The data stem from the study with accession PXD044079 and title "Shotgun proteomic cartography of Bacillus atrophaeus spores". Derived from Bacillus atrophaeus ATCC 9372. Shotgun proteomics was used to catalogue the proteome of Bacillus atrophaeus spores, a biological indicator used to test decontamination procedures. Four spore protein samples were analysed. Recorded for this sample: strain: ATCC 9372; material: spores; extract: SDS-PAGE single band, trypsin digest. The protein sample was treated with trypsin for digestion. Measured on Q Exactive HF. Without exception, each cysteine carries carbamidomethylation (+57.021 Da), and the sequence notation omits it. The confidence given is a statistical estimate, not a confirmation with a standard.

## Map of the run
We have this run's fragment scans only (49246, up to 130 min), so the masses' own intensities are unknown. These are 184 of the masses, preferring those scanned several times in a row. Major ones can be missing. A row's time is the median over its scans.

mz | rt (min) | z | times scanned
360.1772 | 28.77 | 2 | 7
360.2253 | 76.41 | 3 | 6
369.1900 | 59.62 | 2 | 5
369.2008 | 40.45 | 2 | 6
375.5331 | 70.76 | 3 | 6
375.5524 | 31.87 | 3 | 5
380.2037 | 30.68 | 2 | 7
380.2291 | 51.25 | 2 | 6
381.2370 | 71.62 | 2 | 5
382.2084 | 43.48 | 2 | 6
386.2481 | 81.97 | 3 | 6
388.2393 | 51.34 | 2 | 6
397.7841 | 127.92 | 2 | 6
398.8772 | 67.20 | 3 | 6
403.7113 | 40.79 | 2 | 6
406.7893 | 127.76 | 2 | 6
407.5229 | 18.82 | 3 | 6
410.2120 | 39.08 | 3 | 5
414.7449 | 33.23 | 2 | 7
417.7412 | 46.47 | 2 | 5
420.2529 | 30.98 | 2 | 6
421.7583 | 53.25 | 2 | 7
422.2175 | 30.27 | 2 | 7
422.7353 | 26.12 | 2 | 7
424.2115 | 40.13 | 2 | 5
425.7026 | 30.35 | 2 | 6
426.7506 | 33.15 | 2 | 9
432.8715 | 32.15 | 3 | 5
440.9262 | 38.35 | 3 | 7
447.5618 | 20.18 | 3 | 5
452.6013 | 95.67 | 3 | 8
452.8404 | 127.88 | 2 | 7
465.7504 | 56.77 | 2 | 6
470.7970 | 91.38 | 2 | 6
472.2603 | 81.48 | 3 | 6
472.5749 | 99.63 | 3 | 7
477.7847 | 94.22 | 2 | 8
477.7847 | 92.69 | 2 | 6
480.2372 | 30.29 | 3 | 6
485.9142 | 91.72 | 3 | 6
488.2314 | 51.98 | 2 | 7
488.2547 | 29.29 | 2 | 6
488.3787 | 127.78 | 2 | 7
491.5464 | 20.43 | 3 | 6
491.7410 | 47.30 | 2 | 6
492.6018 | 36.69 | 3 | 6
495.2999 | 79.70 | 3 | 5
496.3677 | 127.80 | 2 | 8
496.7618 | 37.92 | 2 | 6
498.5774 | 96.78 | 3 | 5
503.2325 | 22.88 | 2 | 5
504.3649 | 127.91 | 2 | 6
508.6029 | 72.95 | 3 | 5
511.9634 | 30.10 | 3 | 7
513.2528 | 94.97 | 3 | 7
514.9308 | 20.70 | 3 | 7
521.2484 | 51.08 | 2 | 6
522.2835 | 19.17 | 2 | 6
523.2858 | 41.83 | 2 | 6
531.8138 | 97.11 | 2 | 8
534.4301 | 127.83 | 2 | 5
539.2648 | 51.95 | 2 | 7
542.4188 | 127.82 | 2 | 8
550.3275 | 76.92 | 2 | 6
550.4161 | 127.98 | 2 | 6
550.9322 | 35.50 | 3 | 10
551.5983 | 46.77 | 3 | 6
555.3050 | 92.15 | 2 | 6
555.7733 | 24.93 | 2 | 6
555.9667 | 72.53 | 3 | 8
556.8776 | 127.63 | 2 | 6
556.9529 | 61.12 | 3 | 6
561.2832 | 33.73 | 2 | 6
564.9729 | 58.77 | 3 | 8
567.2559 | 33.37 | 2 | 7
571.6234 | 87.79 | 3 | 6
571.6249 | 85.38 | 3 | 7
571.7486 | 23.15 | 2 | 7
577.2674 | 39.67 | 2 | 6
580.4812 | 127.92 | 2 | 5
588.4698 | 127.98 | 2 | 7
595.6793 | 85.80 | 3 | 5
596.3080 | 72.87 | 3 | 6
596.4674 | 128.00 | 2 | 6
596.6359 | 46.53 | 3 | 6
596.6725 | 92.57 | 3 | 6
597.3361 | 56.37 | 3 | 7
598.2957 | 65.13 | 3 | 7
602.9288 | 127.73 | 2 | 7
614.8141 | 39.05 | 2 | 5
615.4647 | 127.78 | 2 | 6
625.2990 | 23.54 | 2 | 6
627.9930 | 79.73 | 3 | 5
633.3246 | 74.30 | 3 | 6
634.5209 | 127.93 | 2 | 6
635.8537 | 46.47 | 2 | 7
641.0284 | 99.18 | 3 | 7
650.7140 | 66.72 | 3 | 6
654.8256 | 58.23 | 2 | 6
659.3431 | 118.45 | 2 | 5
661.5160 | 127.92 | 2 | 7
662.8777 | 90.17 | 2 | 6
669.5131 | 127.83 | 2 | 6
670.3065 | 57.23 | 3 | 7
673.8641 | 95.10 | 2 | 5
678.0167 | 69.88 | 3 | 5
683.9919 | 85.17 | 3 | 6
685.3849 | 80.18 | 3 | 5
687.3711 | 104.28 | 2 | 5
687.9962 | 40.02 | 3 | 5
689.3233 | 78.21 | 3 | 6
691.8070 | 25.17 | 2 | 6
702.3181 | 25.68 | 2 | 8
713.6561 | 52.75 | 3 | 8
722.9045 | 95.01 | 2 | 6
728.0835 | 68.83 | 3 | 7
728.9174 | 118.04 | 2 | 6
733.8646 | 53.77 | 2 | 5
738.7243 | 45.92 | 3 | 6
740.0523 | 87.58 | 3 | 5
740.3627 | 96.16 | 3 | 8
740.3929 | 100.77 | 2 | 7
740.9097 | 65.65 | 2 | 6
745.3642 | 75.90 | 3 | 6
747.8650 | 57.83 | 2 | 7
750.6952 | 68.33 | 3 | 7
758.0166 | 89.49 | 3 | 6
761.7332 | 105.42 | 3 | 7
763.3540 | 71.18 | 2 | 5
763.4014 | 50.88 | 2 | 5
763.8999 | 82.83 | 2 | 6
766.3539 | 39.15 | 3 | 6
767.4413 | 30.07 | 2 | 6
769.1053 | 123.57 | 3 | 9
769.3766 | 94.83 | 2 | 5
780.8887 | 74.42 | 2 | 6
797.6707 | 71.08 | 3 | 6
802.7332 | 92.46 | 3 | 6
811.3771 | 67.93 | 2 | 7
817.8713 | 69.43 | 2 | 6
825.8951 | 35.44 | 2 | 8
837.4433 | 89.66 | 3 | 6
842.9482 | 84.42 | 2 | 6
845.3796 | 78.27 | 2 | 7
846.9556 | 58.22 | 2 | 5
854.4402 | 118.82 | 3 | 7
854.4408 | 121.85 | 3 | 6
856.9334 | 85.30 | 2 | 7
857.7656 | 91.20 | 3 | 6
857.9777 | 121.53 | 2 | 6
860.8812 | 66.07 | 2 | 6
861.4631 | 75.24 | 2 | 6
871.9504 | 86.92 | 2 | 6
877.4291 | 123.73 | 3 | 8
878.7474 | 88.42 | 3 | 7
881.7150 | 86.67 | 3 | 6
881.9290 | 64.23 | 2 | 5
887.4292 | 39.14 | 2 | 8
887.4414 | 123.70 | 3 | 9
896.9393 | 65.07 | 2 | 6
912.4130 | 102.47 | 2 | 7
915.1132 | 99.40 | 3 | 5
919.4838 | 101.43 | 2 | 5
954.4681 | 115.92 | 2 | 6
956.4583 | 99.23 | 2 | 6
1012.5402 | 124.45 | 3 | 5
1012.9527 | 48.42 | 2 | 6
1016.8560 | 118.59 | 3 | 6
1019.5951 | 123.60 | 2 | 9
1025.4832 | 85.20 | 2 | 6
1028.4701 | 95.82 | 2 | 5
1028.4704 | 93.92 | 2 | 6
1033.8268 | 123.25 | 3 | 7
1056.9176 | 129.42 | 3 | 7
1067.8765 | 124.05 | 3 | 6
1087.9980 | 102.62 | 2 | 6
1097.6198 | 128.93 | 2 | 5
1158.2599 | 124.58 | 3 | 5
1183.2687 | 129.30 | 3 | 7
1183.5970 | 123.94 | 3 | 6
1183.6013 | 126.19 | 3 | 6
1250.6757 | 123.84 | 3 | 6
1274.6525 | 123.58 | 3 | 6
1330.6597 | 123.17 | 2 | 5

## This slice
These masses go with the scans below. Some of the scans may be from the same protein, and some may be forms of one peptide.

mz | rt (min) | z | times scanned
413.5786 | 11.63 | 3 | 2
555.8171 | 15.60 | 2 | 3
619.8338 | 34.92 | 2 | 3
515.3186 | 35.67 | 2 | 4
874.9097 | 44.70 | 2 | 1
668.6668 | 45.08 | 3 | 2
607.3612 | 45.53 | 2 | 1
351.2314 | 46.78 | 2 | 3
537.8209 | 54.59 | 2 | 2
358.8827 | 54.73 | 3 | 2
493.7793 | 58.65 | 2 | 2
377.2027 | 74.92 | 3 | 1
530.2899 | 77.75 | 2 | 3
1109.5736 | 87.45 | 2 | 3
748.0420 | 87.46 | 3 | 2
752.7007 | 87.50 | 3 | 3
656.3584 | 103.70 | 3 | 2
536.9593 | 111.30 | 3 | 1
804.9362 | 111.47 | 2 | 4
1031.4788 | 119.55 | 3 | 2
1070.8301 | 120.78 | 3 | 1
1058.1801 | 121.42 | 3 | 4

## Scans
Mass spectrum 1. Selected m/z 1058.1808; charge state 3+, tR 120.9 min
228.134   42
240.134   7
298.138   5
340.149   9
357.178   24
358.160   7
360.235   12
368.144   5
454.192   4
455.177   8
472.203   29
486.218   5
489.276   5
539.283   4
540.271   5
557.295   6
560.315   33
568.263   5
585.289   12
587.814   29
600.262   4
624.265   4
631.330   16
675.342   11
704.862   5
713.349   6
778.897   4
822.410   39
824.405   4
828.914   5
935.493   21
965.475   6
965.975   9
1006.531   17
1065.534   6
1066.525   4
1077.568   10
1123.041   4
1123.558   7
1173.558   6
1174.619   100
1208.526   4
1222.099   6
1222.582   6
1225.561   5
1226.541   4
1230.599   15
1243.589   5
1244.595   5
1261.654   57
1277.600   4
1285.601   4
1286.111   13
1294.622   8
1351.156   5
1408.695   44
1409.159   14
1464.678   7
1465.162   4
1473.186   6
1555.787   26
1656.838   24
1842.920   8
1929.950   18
Peptide call: NLEDLQNTDSISWTFFSPAAIFDAEGKR, probability 99%
Fragment ions: 228.13 b2; 240.13 int PAA; 340.15 b3-NH3; 357.18 b3; 358.16 int LED; 360.24 y3; 454.19 b4-H2O; 455.18 b4-NH3; 472.20 b4; 486.22 int EDLQ; 489.28 y4; 539.28 y10 2+; 557.30 a5; 560.32 y5; 568.26 b5-NH3; 585.29 b5; 587.81 y11 2+; 631.33 y12 2+; 675.34 y6; 704.86 y13 2+; 713.35 b6; 822.41 y7; 828.91 y15 2+; 935.49 y8; 965.48 y17 2+; 965.98 y17 2+ isotope; 1006.53 y9; 1065.53 y19 2+; 1077.57 y10; 1123.04 y20 2+; 1173.56 y21 2+; 1174.62 y11; 1225.56 b11-H2O; 1226.54 b11-NH3; 1230.60 y22 2+; 1243.59 b11; 1244.60 b11 isotope; 1261.65 y12; 1286.11 y23-NH3 2+; 1294.62 y23 2+; 1351.16 y24 2+; 1464.68 y26-NH3 2+; 1473.19 y26 2+; 1555.79 y14; 1656.84 y15; 1842.92 y16; 1929.95 y17

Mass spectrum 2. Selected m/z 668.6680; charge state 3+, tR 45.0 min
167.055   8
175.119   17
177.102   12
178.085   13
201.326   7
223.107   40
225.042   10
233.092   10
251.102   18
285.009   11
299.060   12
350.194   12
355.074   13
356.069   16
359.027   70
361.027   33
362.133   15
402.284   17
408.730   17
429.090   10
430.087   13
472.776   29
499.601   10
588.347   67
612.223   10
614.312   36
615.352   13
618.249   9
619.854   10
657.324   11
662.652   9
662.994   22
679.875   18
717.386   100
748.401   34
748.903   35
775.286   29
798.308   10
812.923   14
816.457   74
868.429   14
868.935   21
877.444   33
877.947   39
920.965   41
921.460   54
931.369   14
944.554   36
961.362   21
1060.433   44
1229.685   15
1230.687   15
Peptide call: YSEEHEWVKVEGEKVR, probability 99%
Fragment ions: 175.12 y1; 223.11 a2; 233.09 b2-H2O; 251.10 b2; 350.19 y6-H2O 2+; 362.13 b3-H2O; 402.28 y3; 408.73 y7 2+; 472.78 y8 2+; 588.35 y5; 614.31 y15 3+; 615.35 y10 2+; 662.65 parent-H2O 3+; 662.99 parent-NH3 3+; 679.88 y11 2+; 717.39 y6; 748.40 y12 2+; 748.90 y12 2+ isotope; 775.29 b6; 812.92 y13 2+; 816.46 y7; 868.43 y14-H2O 2+; 868.94 y14-NH3 2+; 877.44 y14 2+; 877.95 y14 2+ isotope; 920.97 y15 2+; 921.46 y15 2+ isotope; 944.55 y8; 961.36 b7; 1060.43 b8; 1229.69 y10; 1230.69 y10 isotope

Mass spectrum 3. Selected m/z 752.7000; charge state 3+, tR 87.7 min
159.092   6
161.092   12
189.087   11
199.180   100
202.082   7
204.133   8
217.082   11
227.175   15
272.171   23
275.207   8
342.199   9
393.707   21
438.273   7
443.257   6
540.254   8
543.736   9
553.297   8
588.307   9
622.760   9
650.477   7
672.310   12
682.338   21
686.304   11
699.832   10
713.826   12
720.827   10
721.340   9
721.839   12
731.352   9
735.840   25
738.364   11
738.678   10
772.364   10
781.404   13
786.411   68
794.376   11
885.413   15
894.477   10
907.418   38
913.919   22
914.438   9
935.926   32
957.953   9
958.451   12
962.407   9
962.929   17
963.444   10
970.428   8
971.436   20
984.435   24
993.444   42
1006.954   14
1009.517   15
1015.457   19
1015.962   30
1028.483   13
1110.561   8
Peptide call: LIDTPEFPKEYVPTAANQGK, carrying a calcium ion in place of two protons (+37.947 Da) at an undetermined site, probability 40%
Fragment ions: 189.09 int DT-CO; 199.18 a2; 204.13 y2; 217.08 int DT; 227.18 b2; 342.20 b3; 393.71 y8 2+; 443.26 b4; 588.31 y6; 672.31 y12 2+; 686.30 b11 2+; 735.84 b12 2+; 786.41 y8; 794.38 y14 2+; 907.42 y16 2+; 957.95 y17 2+; 958.45 y17 2+ isotope; 1006.95 y18-NH3 2+; 1015.46 y18 2+; 1015.96 y18 2+ isotope

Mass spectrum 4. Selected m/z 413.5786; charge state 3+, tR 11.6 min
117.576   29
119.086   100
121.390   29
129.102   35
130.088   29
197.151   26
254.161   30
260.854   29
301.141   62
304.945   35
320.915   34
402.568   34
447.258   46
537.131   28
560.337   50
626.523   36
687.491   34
Peptide call: KGKDHLIVNSK, probability 90%
Fragment ions: 117.58 y2 2+; 129.10 y1-H2O; 130.09 y1-NH3; 447.26 y4; 560.34 y5

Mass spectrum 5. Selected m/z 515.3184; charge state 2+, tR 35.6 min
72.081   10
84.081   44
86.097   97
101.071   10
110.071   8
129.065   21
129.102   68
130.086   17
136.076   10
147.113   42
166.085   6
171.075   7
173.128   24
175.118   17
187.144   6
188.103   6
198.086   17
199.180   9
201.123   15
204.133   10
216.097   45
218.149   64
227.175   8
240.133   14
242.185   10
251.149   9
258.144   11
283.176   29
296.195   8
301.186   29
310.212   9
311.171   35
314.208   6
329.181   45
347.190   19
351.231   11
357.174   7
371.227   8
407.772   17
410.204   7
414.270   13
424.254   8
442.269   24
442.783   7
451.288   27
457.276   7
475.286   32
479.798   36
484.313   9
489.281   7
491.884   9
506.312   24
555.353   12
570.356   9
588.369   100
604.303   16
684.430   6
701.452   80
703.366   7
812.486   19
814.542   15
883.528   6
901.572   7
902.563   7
Peptide call: AGSLILKEAK, probability 99%
Fragment ions: 84.08 immonium K-NH3; 86.10 immonium L/I; 101.07 a2; 129.07 b2; 129.10 y1-H2O; 130.09 y1-NH3; 147.11 y1; 188.10 a3; 198.09 b3-H2O; 199.18 int LI-CO; 201.12 y2-NH3; 216.10 b3; 218.15 y2; 227.18 int LI; 240.13 int KE-H2O; 242.19 int LK; 258.14 int KE; 296.20 int SLI-H2O; 301.19 a4; 311.17 b4-H2O; 314.21 int SLI; 329.18 b4; 347.19 y3; 351.23 y6 2+; 371.23 int LKE; 407.77 y7 2+; 414.27 a5; 424.25 b5-H2O; 442.27 b5; 451.29 y8 2+; 457.28 y4-H2O; 475.29 y4; 479.80 y9 2+; 484.31 int ILKE; 506.31 parent-H2O 2+; 555.35 b6; 570.36 y5-H2O; 588.37 y5; 684.43 y6-NH3; 701.45 y6; 812.49 b8; 814.54 y7; 883.53 b9; 901.57 y8

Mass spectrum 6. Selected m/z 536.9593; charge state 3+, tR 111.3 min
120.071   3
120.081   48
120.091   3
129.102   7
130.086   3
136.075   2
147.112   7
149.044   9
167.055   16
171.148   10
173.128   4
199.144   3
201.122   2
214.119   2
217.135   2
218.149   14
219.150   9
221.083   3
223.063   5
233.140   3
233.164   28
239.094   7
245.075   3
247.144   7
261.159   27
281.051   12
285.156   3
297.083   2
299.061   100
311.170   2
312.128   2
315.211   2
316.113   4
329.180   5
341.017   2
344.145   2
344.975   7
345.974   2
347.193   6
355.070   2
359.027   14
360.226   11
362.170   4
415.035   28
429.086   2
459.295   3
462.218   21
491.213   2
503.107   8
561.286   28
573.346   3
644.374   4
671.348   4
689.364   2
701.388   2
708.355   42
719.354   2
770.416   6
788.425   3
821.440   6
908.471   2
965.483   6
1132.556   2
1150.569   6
Peptide call: LFVVGGAGSLFVDEAK, probability 99%
Fragment ions: 120.08 immonium F; 129.10 y1-H2O; 130.09 y1-NH3; 147.11 y1; 171.15 int VV-CO; 199.14 int VV; 201.12 y2-NH3; 214.12 int VGG; 218.15 y2; 219.15 int FV-CO; 233.16 a2; 245.08 int DE; 247.14 int FV; 261.16 b2; 285.16 int VGGA; 316.11 int DEA; 329.18 y3-H2O; 344.15 int VDE; 347.19 y3; 360.23 b3; 362.17 int FVD; 459.30 b4; 462.22 y4; 491.21 int FVDE; 561.29 y5; 644.37 b7; 701.39 b8; 708.36 y6; 770.42 b9-H2O; 788.43 b9; 821.44 y7; 908.47 y8; 965.48 y9; 1132.56 y12-H2O; 1150.57 y12

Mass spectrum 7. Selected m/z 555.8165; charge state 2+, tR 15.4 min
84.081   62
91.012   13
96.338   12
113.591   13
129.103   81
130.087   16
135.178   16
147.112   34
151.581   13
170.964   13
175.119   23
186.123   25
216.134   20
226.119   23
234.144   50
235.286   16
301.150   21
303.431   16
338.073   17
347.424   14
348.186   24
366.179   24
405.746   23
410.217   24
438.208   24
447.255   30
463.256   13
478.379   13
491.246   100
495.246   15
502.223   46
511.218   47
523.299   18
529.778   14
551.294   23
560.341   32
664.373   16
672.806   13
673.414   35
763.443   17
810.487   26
Peptide call: GKDHLIVNSK, probability 99%
Fragment ions: 84.08 immonium K-NH3; 129.10 y1-H2O; 130.09 y1-NH3; 147.11 y1; 186.12 b2; 216.13 y2-H2O; 234.14 y2; 301.15 b3; 348.19 y3; 366.18 int DHL; 405.75 y7 2+; 410.22 a4; 438.21 b4; 447.26 y4; 463.26 y8 2+; 523.30 a5; 551.29 b5; 560.34 y5; 664.37 b6; 673.41 y6; 763.44 b7; 810.49 y7

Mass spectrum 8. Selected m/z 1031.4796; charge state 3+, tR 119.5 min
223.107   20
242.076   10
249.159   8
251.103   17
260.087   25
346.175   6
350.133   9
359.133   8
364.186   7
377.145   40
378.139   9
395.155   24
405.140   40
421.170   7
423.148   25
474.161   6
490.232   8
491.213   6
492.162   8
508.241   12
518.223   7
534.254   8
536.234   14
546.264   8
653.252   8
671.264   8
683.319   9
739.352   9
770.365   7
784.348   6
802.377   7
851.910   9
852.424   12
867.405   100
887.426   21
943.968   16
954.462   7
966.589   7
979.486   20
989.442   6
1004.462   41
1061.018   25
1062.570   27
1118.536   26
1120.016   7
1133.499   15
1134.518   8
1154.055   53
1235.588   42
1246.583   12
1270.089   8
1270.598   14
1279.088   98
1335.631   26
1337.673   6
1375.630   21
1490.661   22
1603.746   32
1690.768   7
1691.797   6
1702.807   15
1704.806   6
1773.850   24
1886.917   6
Peptide call: GDSYISYADYAIAVLDELEHPSHQNER, probability 99%
Fragment ions: 223.11 int SY-CO; 242.08 b3-H2O; 251.10 int SY; 260.09 b3; 346.18 int SYI-H2O; 350.13 int YAD; 364.19 int SYI; 395.16 a4; 405.14 b4-H2O; 421.17 int ADYA; 423.15 b4; 508.24 a5; 518.22 b5-H2O; 536.23 b5; 546.26 y4; 683.32 y5; 770.37 y6; 802.38 y13 2+; 851.91 y14 2+; 867.41 y7; 887.43 y15 2+; 943.97 y16 2+; 979.49 y17 2+; 1004.46 y8; 1061.02 y18 2+; 1118.54 y19 2+; 1133.50 y9; 1154.06 y20 2+; 1235.59 y21 2+; 1246.58 y10; 1270.09 y22-H2O 2+; 1270.60 y22-NH3 2+; 1279.09 y22 2+; 1335.63 y23 2+; 1375.63 y11; 1490.66 y12; 1603.75 y13; 1702.81 y14; 1773.85 y15; 1886.92 y16

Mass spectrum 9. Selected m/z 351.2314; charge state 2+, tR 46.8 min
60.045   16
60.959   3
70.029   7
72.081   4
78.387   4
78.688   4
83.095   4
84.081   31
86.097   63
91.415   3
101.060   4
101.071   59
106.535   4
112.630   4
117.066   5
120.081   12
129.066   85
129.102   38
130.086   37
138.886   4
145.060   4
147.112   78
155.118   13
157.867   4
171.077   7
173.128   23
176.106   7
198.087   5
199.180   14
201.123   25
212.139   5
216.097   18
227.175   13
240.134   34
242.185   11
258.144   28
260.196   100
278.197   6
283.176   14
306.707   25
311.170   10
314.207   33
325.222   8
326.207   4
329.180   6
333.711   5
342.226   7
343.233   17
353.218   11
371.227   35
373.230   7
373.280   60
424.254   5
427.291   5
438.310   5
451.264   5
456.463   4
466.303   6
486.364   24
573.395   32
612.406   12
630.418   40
Compared with scan 5, the neutral mass is about 328.17 Da lighter. Shared peaks include that scan's b2, b3, b4 and y1. Shifted by that mass: scan 5's y5 to 260.20 (y2 here), y6 to 373.28 (y3 here), y7 to 486.36 (y4 here), y8 to 573.40 (y5 here).
Peptide call: AGSLILK, probability 99%
Fragment ions: 60.05 immonium S; 84.08 immonium K-NH3; 86.10 immonium L/I; 101.07 a2; 117.07 int GS-CO; 129.07 b2; 129.10 y1-H2O; 130.09 y1-NH3; 145.06 int GS; 147.11 y1; 173.13 int SL-CO; 198.09 b3-H2O; 199.18 int LI-CO; 201.12 int SL; 216.10 b3; 227.18 int LI; 240.13 int GSL-H2O; 242.19 y2-H2O; 258.14 int GSL; 260.20 y2; 278.20 y5-H2O 2+; 306.71 y6-H2O 2+; 311.17 b4-H2O; 314.21 int SLI; 329.18 b4; 342.23 parent-H2O 2+; 371.23 int GSLI; 373.28 y3; 424.25 b5-H2O; 427.29 int SLIL; 486.36 y4; 573.40 y5; 612.41 y6-H2O; 630.42 y6

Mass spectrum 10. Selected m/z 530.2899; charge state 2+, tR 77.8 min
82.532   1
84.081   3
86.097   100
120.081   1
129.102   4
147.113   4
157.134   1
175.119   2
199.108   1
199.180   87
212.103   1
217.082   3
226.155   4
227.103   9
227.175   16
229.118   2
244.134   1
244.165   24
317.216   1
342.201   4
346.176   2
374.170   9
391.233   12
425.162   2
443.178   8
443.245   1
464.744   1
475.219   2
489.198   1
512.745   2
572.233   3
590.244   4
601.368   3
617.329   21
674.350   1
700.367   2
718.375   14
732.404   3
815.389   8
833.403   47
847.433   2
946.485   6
Peptide call: LIDTPEFPK, probability 99%
Fragment ions: 84.08 immonium K-NH3; 86.10 immonium L/I; 120.08 immonium F; 129.10 y1-H2O; 147.11 y1; 199.11 int TP; 199.18 a2; 217.08 int DT; 226.16 y2-H2O; 227.10 int PE; 227.18 b2; 229.12 int ID; 244.17 y2; 342.20 b3; 374.17 int PEF; 391.23 y3; 443.18 int DTPE; 443.25 b4; 464.74 y8-H2O 2+; 475.22 int TPEF; 617.33 y5; 700.37 y6-H2O; 718.38 y6; 815.39 y7-H2O; 833.40 y7; 946.49 y8

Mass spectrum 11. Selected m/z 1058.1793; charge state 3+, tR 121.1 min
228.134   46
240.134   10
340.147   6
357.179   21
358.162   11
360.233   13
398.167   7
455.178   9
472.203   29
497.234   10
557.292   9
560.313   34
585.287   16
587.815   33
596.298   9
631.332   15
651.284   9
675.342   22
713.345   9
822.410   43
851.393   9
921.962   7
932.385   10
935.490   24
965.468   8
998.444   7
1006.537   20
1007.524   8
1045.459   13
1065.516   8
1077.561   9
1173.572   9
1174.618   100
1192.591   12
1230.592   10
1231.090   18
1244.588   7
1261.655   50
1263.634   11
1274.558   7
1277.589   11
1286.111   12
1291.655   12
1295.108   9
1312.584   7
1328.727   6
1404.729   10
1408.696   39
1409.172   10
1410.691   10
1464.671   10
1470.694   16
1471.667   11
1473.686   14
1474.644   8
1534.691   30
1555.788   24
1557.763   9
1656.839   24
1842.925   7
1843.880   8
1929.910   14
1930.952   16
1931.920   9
The same precursor as scan 1 and at about the same time. Shared peaks include that scan's y12, y12 2+, y14, y15, y16, y17 2+, y21 2+ and y22 2+.
Peptide call: NLEDLQNTDSISWTFFSPAAIFDAEGKR, probability 99%
Fragment ions: 228.13 b2; 240.13 int PAA; 340.15 b3-NH3; 357.18 b3; 358.16 int LED; 360.23 y3; 455.18 b4-NH3; 472.20 b4; 557.29 a5; 560.31 y5; 585.29 b5; 587.82 y11 2+; 631.33 y12 2+; 675.34 y6; 713.35 b6; 822.41 y7; 921.96 y16 2+; 935.49 y8; 965.47 y17 2+; 1006.54 y9; 1077.56 y10; 1173.57 y21 2+; 1174.62 y11; 1230.59 y22 2+; 1231.09 y22 2+ isotope; 1261.66 y12; 1286.11 y23-NH3 2+; 1312.58 b12-H2O; 1464.67 y26-NH3 2+; 1555.79 y14; 1656.84 y15; 1842.93 y16

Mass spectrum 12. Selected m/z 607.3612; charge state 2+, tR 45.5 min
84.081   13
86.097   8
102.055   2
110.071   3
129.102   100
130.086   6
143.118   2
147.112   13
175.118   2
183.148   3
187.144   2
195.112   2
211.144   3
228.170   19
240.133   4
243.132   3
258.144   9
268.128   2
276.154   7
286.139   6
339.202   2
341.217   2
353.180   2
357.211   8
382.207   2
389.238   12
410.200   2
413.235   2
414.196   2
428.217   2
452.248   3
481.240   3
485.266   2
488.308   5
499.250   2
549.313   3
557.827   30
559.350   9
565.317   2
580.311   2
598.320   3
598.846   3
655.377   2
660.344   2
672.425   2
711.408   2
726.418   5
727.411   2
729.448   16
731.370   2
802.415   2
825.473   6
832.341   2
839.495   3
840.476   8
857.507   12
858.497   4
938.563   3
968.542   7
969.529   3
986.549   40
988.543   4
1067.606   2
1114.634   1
Peptide call: VKEQGIAVLEK, probability 99%
Fragment ions: 84.08 immonium K-NH3; 86.10 immonium L/I; 102.06 immonium E; 129.10 y1-H2O; 130.09 y1-NH3; 147.11 y1; 211.14 b2-NH3; 228.17 b2; 243.13 int LE; 258.14 y2-H2O; 276.15 y2; 339.20 b3-H2O; 341.22 int GIAV; 357.21 b3; 389.24 y3; 413.24 int AVLE; 485.27 b4; 488.31 y4; 549.31 y10-NH3 2+; 557.83 y10 2+; 559.35 y5; 598.85 parent-NH3 2+; 655.38 b6; 672.43 y6; 726.42 b7; 729.45 y7; 825.47 b8; 839.50 y8-H2O; 840.48 y8-NH3; 857.51 y8; 938.56 b9; 968.54 y9-H2O; 969.53 y9-NH3; 986.55 y9; 1067.61 b10; 1114.63 y10

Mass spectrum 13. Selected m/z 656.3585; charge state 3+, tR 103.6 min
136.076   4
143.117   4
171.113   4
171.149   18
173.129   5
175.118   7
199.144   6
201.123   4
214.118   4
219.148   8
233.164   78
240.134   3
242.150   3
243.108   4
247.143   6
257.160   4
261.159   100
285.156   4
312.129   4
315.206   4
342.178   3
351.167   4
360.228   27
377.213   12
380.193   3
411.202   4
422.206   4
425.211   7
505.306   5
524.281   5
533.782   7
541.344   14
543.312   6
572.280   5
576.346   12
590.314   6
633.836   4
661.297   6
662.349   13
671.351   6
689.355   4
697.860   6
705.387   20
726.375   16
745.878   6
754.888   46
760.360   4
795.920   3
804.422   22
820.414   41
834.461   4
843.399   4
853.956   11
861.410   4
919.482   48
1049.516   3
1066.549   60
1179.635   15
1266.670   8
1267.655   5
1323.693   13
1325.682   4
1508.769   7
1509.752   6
Against scan 6, this peptide measures about 358.20 Da heavier. Recurring here: scan 6's b2 and b3. Moved by the same mass: scan 6's y1 to 505.31 (y4 here), y2 to 576.35 (y5 here), y3 to 705.39 (y6 here), y4 to 820.41 (y7 here), y5 to 919.48 (y8 here).
Peptide call: LFVVGGAGSLFVDEAKTTR, probability 99%
Fragment ions: 171.15 int VV-CO; 173.13 int SL-CO; 175.12 y1; 199.14 int VV; 201.12 int SL; 214.12 int VGG; 219.15 int FV-CO; 233.16 a2; 243.11 int GGAG; 247.14 int FV; 261.16 b2; 285.16 int VGGA; 360.23 b3; 377.21 y3; 505.31 y4; 533.78 y9 2+; 576.35 y5; 633.84 y11 2+; 662.35 y12 2+; 689.36 y13-NH3 2+; 697.86 y13 2+; 705.39 y6; 726.38 y14 2+; 745.88 y15-H2O 2+; 754.89 y15 2+; 795.92 b16 2+; 804.42 y16 2+; 820.41 y7; 853.96 y17 2+; 919.48 y8; 1049.52 y9-NH3; 1066.55 y9; 1179.64 y10; 1266.67 y11; 1323.69 y12; 1508.77 y15

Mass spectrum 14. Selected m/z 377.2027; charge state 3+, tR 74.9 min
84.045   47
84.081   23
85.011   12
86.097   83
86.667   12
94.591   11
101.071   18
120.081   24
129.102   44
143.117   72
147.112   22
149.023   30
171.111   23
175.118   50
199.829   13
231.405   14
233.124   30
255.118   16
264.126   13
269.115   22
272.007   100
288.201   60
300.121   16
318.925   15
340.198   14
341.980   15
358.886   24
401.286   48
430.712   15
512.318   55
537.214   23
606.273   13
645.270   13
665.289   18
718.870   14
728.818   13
Peptide call: unknown

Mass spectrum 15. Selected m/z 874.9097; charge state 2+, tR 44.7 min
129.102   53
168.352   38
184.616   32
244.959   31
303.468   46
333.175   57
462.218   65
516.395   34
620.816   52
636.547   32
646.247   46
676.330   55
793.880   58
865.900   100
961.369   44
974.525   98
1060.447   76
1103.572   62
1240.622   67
Against scan 2, this peptide measures about 255.18 Da lighter. Shared peaks include that scan's b7 and b8. Shifted by that mass, divided by the ion's charge: that scan's y5 to 333.18 (y3 here), y6 to 462.22 (y4 here), y10 to 974.53 (y8 here), y12 2+ to 620.82 (y10 2+ here).
Peptide call: YSEEHEWVKVEGEK, probability 99%
Fragment ions: 129.10 y1-H2O; 333.18 y3; 462.22 y4; 620.82 y10 2+; 646.25 b5; 676.33 y11-H2O 2+; 865.90 parent-H2O 2+; 961.37 b7; 974.53 y8; 1060.45 b8; 1103.57 y9; 1240.62 y10

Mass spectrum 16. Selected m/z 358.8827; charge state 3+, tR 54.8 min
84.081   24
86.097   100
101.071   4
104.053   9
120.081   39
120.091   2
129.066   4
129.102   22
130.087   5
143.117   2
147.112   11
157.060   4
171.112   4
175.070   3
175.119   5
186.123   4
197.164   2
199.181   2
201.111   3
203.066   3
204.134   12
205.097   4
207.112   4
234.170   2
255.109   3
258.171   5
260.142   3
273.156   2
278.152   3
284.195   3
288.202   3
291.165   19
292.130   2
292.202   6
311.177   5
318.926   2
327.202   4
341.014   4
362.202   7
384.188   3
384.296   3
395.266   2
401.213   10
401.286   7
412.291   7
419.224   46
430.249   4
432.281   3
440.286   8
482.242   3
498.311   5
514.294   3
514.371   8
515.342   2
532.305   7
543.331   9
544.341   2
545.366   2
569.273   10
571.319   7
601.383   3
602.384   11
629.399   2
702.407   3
Peptide call: MKIGIIGASGK, probability 99%
Fragment ions: 84.08 immonium K-NH3; 86.10 immonium L/I; 101.07 int GA-CO; 104.05 immonium M; 129.07 int GA; 129.10 y1-H2O; 130.09 y1-NH3; 143.12 int IG-CO; 147.11 y1; 171.11 int IG; 186.12 y2-H2O; 201.11 y5-H2O 2+; 204.13 y2; 207.11 b4-NH3 2+; 260.14 b2; 273.16 y3-H2O; 284.20 int IGI; 291.17 y3; 362.20 y4; 401.21 y5-H2O; 412.29 int KIGI; 419.22 y5; 430.25 b4; 514.29 y6-H2O; 532.31 y6; 543.33 b5; 702.41 y8

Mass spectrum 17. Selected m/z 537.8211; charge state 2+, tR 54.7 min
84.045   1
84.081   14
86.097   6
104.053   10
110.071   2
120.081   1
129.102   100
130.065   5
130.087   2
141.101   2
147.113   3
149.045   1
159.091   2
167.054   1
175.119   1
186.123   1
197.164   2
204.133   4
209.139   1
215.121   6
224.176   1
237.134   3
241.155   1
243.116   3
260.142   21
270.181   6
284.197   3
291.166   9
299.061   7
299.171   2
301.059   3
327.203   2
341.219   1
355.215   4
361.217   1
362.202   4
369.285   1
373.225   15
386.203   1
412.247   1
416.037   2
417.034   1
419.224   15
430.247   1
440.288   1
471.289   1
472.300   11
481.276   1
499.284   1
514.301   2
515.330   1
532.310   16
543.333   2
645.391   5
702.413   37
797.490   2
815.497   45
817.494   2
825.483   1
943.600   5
The same neutral mass as scan 16, at another charge and at about the same time. The peaks in common include that scan's b5, y1, y2, y3, y4, y5, y6 and y8.
Peptide call: MKIGIIGASGK, probability 99%
Fragment ions: 84.08 immonium K-NH3; 86.10 immonium L/I; 104.05 immonium M; 129.10 y1-H2O; 130.09 y1-NH3; 147.11 y1; 186.12 y2-H2O; 204.13 y2; 243.12 b2-NH3; 260.14 b2; 284.20 int IGI; 291.17 y3; 341.22 int GIIG; 355.22 b3-H2O; 362.20 y4; 373.23 b3; 419.22 y5; 430.25 b4; 472.30 y10 2+; 514.30 y6-H2O; 532.31 y6; 543.33 b5; 645.39 y7; 702.41 y8; 797.49 y9-H2O; 815.50 y9; 943.60 y10

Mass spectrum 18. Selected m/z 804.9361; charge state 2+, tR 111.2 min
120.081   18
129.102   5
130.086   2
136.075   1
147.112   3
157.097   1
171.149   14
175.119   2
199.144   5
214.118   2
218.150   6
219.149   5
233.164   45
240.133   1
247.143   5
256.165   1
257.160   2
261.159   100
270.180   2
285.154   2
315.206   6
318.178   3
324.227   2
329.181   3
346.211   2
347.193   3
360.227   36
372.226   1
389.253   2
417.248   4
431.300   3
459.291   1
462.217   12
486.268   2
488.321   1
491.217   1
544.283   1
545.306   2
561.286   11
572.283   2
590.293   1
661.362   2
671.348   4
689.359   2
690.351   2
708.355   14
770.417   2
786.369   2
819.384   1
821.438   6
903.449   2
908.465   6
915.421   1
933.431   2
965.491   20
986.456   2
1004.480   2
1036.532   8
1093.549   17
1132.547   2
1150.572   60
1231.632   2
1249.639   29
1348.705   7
The same neutral mass as scan 6, at another charge and at about the same time. Recurring here: scan 6's y3, y4, y5, y6, y7, y8, y9 and y12.
Peptide call: LFVVGGAGSLFVDEAK, probability 99%
Fragment ions: 120.08 immonium F; 129.10 y1-H2O; 130.09 y1-NH3; 147.11 y1; 157.10 int VG; 171.15 int VV-CO; 199.14 int VV; 214.12 int VGG; 218.15 y2; 219.15 int FV-CO; 233.16 a2; 247.14 int FV; 256.17 int VVG; 261.16 b2; 285.15 int VGGA; 329.18 y3-H2O; 346.21 int FVV; 347.19 y3; 360.23 b3; 431.30 a4; 459.29 b4; 462.22 y4; 561.29 y5; 708.36 y6; 770.42 b9-H2O; 821.44 y7; 908.47 y8; 965.49 y9; 1036.53 y10; 1093.55 y11; 1150.57 y12; 1231.63 y13-H2O; 1249.64 y13; 1348.71 y14

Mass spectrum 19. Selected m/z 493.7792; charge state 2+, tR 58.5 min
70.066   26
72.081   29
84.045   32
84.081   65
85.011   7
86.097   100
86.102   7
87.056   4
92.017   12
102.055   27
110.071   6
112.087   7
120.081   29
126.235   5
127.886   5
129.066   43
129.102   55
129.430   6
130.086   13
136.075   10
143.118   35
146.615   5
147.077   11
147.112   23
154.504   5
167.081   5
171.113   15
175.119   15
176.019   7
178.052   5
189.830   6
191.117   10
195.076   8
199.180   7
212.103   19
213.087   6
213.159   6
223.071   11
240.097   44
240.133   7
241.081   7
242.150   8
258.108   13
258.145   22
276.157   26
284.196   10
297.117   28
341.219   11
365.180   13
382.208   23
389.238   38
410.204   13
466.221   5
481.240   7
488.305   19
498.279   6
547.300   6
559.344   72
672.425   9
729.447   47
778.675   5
Against scan 12, this peptide measures about 227.16 Da lighter. Recurring here: scan 12's y1, y2, y3, y4, y5, y6 and y7. Moved by the same mass: that scan's b4 to 258.11 (b2 here).
Peptide call: EQGIAVLEK, probability 99%
Fragment ions: 72.08 immonium V; 84.05 immonium E-H2O; 84.08 immonium K-NH3; 86.10 immonium L/I; 102.06 a1; 129.10 y1-H2O; 130.09 y1-NH3; 143.12 int GI-CO; 147.11 y1; 171.11 int GI; 213.16 int VL; 240.10 b2-H2O; 241.08 b2-NH3; 242.15 int GIA; 258.11 b2; 258.15 y2-H2O; 276.16 y2; 284.20 int IAV; 297.12 b3-H2O; 341.22 int GIAV; 389.24 y3; 410.20 b4-H2O; 481.24 b5-H2O; 488.31 y4; 559.34 y5; 672.43 y6; 729.45 y7

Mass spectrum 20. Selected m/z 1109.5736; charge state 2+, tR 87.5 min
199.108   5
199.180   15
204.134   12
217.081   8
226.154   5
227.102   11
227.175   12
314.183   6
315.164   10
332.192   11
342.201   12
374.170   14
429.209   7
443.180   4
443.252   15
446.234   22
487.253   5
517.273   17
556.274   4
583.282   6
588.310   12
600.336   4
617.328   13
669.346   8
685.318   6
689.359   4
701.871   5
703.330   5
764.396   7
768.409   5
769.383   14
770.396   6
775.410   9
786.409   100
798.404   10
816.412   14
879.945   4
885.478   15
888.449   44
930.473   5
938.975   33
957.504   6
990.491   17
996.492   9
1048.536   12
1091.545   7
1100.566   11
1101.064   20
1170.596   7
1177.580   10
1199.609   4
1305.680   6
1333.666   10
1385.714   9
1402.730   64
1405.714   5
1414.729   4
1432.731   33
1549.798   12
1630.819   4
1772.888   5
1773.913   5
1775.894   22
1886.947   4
Against scan 10, this peptide measures about 1158.57 Da heavier. Recurring here: that scan's b2, b3 and b4. Shifted by that mass: scan 10's y1 to 1305.68 (y12 here), y2 to 1402.73 (y13 here), y3 to 1549.80 (y14 here), y5 to 1775.89 (y16 here).
Peptide call: LIDTPEFPKEYVPTAANQGK, probability 99%
Fragment ions: 199.11 int TP; 199.18 a2; 204.13 y2; 217.08 int DT; 226.15 int PK; 227.10 int PE; 227.18 b2; 314.18 y3-H2O; 315.16 y3-NH3; 332.19 y3; 342.20 b3; 374.17 int PEF; 429.21 y4-NH3; 443.25 b4; 446.23 y4; 517.27 y5; 583.28 int PTAANQ; 588.31 y6; 617.33 int PKEYV; 669.35 b6; 689.36 y7; 701.87 y13 2+; 769.38 y8-NH3; 775.41 y14 2+; 786.41 y8; 798.40 b7-H2O; 816.41 b7; 879.95 y16-NH3 2+; 885.48 y9; 888.45 y16 2+; 938.98 y17 2+; 996.49 y18 2+; 1048.54 y10; 1100.57 parent-H2O 2+; 1101.06 parent-NH3 2+; 1170.60 b10; 1177.58 y11; 1305.68 y12; 1333.67 b11; 1385.71 y13-NH3; 1402.73 y13; 1414.73 b12-H2O; 1432.73 b12; 1549.80 y14; 1630.82 b14; 1772.89 b16; 1775.89 y16; 1886.95 b17

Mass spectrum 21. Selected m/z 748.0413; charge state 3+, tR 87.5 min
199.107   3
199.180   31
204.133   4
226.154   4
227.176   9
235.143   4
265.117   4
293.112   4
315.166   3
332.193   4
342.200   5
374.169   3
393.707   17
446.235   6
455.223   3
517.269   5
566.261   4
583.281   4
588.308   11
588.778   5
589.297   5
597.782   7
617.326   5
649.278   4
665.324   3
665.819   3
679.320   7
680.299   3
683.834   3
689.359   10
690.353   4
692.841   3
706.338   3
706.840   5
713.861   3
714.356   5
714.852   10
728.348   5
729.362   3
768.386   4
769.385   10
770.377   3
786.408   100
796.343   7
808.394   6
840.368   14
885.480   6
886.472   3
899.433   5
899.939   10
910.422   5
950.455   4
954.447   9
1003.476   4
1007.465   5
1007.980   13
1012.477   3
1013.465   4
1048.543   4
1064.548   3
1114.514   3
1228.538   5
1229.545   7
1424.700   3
Relative to scan 20, this peptide measures about 23.97 Da heavier. Recurring here: that scan's y3, y4, y5, y6, y7, y8, y9 and y10. Shifted by that mass: that scan's b7 to 840.37.
Peptide call: LIDTPEFPKEYVPTAANQGK, carrying an aluminium ion in place of three protons (+23.958 Da) at an undetermined site, probability 90%
Fragment ions: 199.11 int TP; 199.18 a2; 204.13 y2; 226.15 int PK; 227.18 b2; 265.12 int EY-CO; 293.11 int EY; 315.17 y3-NH3; 332.19 y3; 342.20 b3; 393.71 y8 2+; 446.24 y4; 455.22 int PTAAN; 517.27 y5; 583.28 int PTAANQ; 588.31 y6; 588.78 b10-H2O 2+; 589.30 y11 2+; 597.78 b10 2+; 617.33 int PKEYV; 679.32 b11 2+; 689.36 y7; 768.39 y8-H2O; 769.39 y8-NH3; 786.41 y8; 840.37 b7; 885.48 y9; 1048.54 y10

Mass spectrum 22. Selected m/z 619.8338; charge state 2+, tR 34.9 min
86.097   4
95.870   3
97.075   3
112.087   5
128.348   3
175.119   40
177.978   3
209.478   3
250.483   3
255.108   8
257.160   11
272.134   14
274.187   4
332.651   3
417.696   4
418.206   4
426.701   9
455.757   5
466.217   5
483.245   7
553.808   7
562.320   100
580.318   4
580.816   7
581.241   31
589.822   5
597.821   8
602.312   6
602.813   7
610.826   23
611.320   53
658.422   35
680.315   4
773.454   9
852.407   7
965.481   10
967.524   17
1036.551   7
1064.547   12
Peptide call: DRGHDVTAIVR, probability 99%
Fragment ions: 86.10 immonium L/I; 112.09 immonium R-NH3; 175.12 y1; 255.11 b2-NH3; 257.16 y2-NH3; 272.13 b2; 274.19 y2; 417.70 b8-H2O 2+; 426.70 b8 2+; 455.76 y8 2+; 466.22 b4; 483.25 b9 2+; 553.81 y10-NH3 2+; 562.32 y10 2+; 581.24 b5; 610.83 parent-H2O 2+; 611.32 parent-NH3 2+; 658.42 y6; 680.32 b6; 773.45 y7; 852.41 b8; 965.48 b9; 967.52 y9; 1036.55 a10; 1064.55 b10

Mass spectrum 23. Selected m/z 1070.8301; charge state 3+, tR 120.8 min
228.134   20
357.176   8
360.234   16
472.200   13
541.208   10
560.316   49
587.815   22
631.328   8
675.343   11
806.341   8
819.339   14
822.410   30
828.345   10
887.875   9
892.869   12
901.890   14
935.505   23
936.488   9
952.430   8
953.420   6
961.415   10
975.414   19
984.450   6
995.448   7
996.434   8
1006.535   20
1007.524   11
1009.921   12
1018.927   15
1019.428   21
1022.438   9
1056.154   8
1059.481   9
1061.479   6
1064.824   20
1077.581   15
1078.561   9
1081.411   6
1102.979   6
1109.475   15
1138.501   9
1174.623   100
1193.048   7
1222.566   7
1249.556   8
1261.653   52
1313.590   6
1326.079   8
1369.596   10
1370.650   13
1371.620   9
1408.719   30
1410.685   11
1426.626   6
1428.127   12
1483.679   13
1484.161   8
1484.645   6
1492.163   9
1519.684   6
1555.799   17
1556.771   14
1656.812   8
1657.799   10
Against scan 1, this peptide measures about 37.95 Da heavier. Recurring here: that scan's y9, y10, y11, y11 2+, y12, y12 2+, y14 and y15. Moved by the same mass, divided by the ion's charge: scan 1's y22 2+ to 1249.56, y23 2+ to 1313.59, y26 2+ to 1492.16.
Peptide call: NLEDLQNTDSISWTFFSPAAIFDAEGKR with a calcium ion in place of two protons (+37.947 Da); the site is not settled, probability 90%
Fragment ions: 228.13 b2; 357.18 b3; 360.23 y3; 472.20 b4; 560.32 y5; 587.82 y11 2+; 631.33 y12 2+; 675.34 y6; 822.41 y7; 935.51 y8; 1006.54 y9; 1064.82 parent-H2O 3+; 1077.58 y10; 1081.41 b9; 1174.62 y11; 1249.56 y22 2+; 1261.65 y12; 1313.59 y23 2+; 1408.72 y13; 1483.68 y26-NH3 2+; 1492.16 y26 2+; 1555.80 y14; 1656.81 y15

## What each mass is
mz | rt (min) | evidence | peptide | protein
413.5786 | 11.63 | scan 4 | KGKDHLIVNSK | Oxidoreductase (A0ABM5M227)
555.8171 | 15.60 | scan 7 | GKDHLIVNSK | Oxidoreductase (A0ABM5M227)
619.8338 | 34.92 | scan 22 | DRGHDVTAIVR | Oxidoreductase (A0ABM5M227)
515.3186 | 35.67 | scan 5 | AGSLILKEAK | Oxidoreductase (A0ABM5M227)
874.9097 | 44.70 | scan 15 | YSEEHEWVKVEGEK | gcvH
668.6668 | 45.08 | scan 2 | YSEEHEWVKVEGEKVR | gcvH
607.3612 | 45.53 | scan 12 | VKEQGIAVLEK | Oxidoreductase (A0ABM5M227)
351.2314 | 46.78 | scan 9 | AGSLILK | Oxidoreductase (A0ABM5M227)
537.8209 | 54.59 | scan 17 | MKIGIIGASGK | Oxidoreductase (A0ABM5M227)
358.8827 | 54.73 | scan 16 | MKIGIIGASGK | Oxidoreductase (A0ABM5M227)
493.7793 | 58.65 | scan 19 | EQGIAVLEK | Oxidoreductase (A0ABM5M227)
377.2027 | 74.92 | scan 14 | no label | -
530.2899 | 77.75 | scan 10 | LIDTPEFPK | Oxidoreductase (A0ABM5M227)
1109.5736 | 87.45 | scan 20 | LIDTPEFPKEYVPTAANQGK | Oxidoreductase (A0ABM5M227)
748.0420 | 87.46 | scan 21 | LIDTPEFPKEYVPTAANQGK, carrying an aluminium ion in place of three protons (+23.958 Da) at an undetermined site | Oxidoreductase (A0ABM5M227)
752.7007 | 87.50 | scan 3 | LIDTPEFPKEYVPTAANQGK + a calcium ion in place of two protons (+37.947 Da) (site open) (only a guess) | Oxidoreductase (A0ABM5M227), if the peptide is right
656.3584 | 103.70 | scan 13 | LFVVGGAGSLFVDEAKTTR | Oxidoreductase (A0ABM5M227)
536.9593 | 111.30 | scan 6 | LFVVGGAGSLFVDEAK | Oxidoreductase (A0ABM5M227)
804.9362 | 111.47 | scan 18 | LFVVGGAGSLFVDEAK | Oxidoreductase (A0ABM5M227)
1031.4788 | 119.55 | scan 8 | GDSYISYADYAIAVLDELEHPSHQNER | Oxidoreductase (A0ABM5M227)
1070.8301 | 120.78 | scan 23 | NLEDLQNTDSISWTFFSPAAIFDAEGKR and a calcium ion in place of two protons (+37.947 Da), position not fixed by the fragments | Oxidoreductase (A0ABM5M227)
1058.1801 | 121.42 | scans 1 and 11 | NLEDLQNTDSISWTFFSPAAIFDAEGKR | Oxidoreductase (A0ABM5M227)

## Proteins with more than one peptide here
- Scans 1, 4, 5, 6, 7, 8, 9, 10, 11, 12, 13, 16, 17, 18, 19, 20, 21, 22 and 23: 14 peptides of Oxidoreductase (BATR1942_16265, A0ABM5M227). These scans cover residues 1-32, 37-47, 96-162 and 168-205 of its 213 residues. Scan 3 may belong here too.
- Scans 2 and 15: 2 peptides of Glycine cleavage system H protein (gcvH, A0ABM5M0M8). These scans cover residues 9-24 of its 127 residues.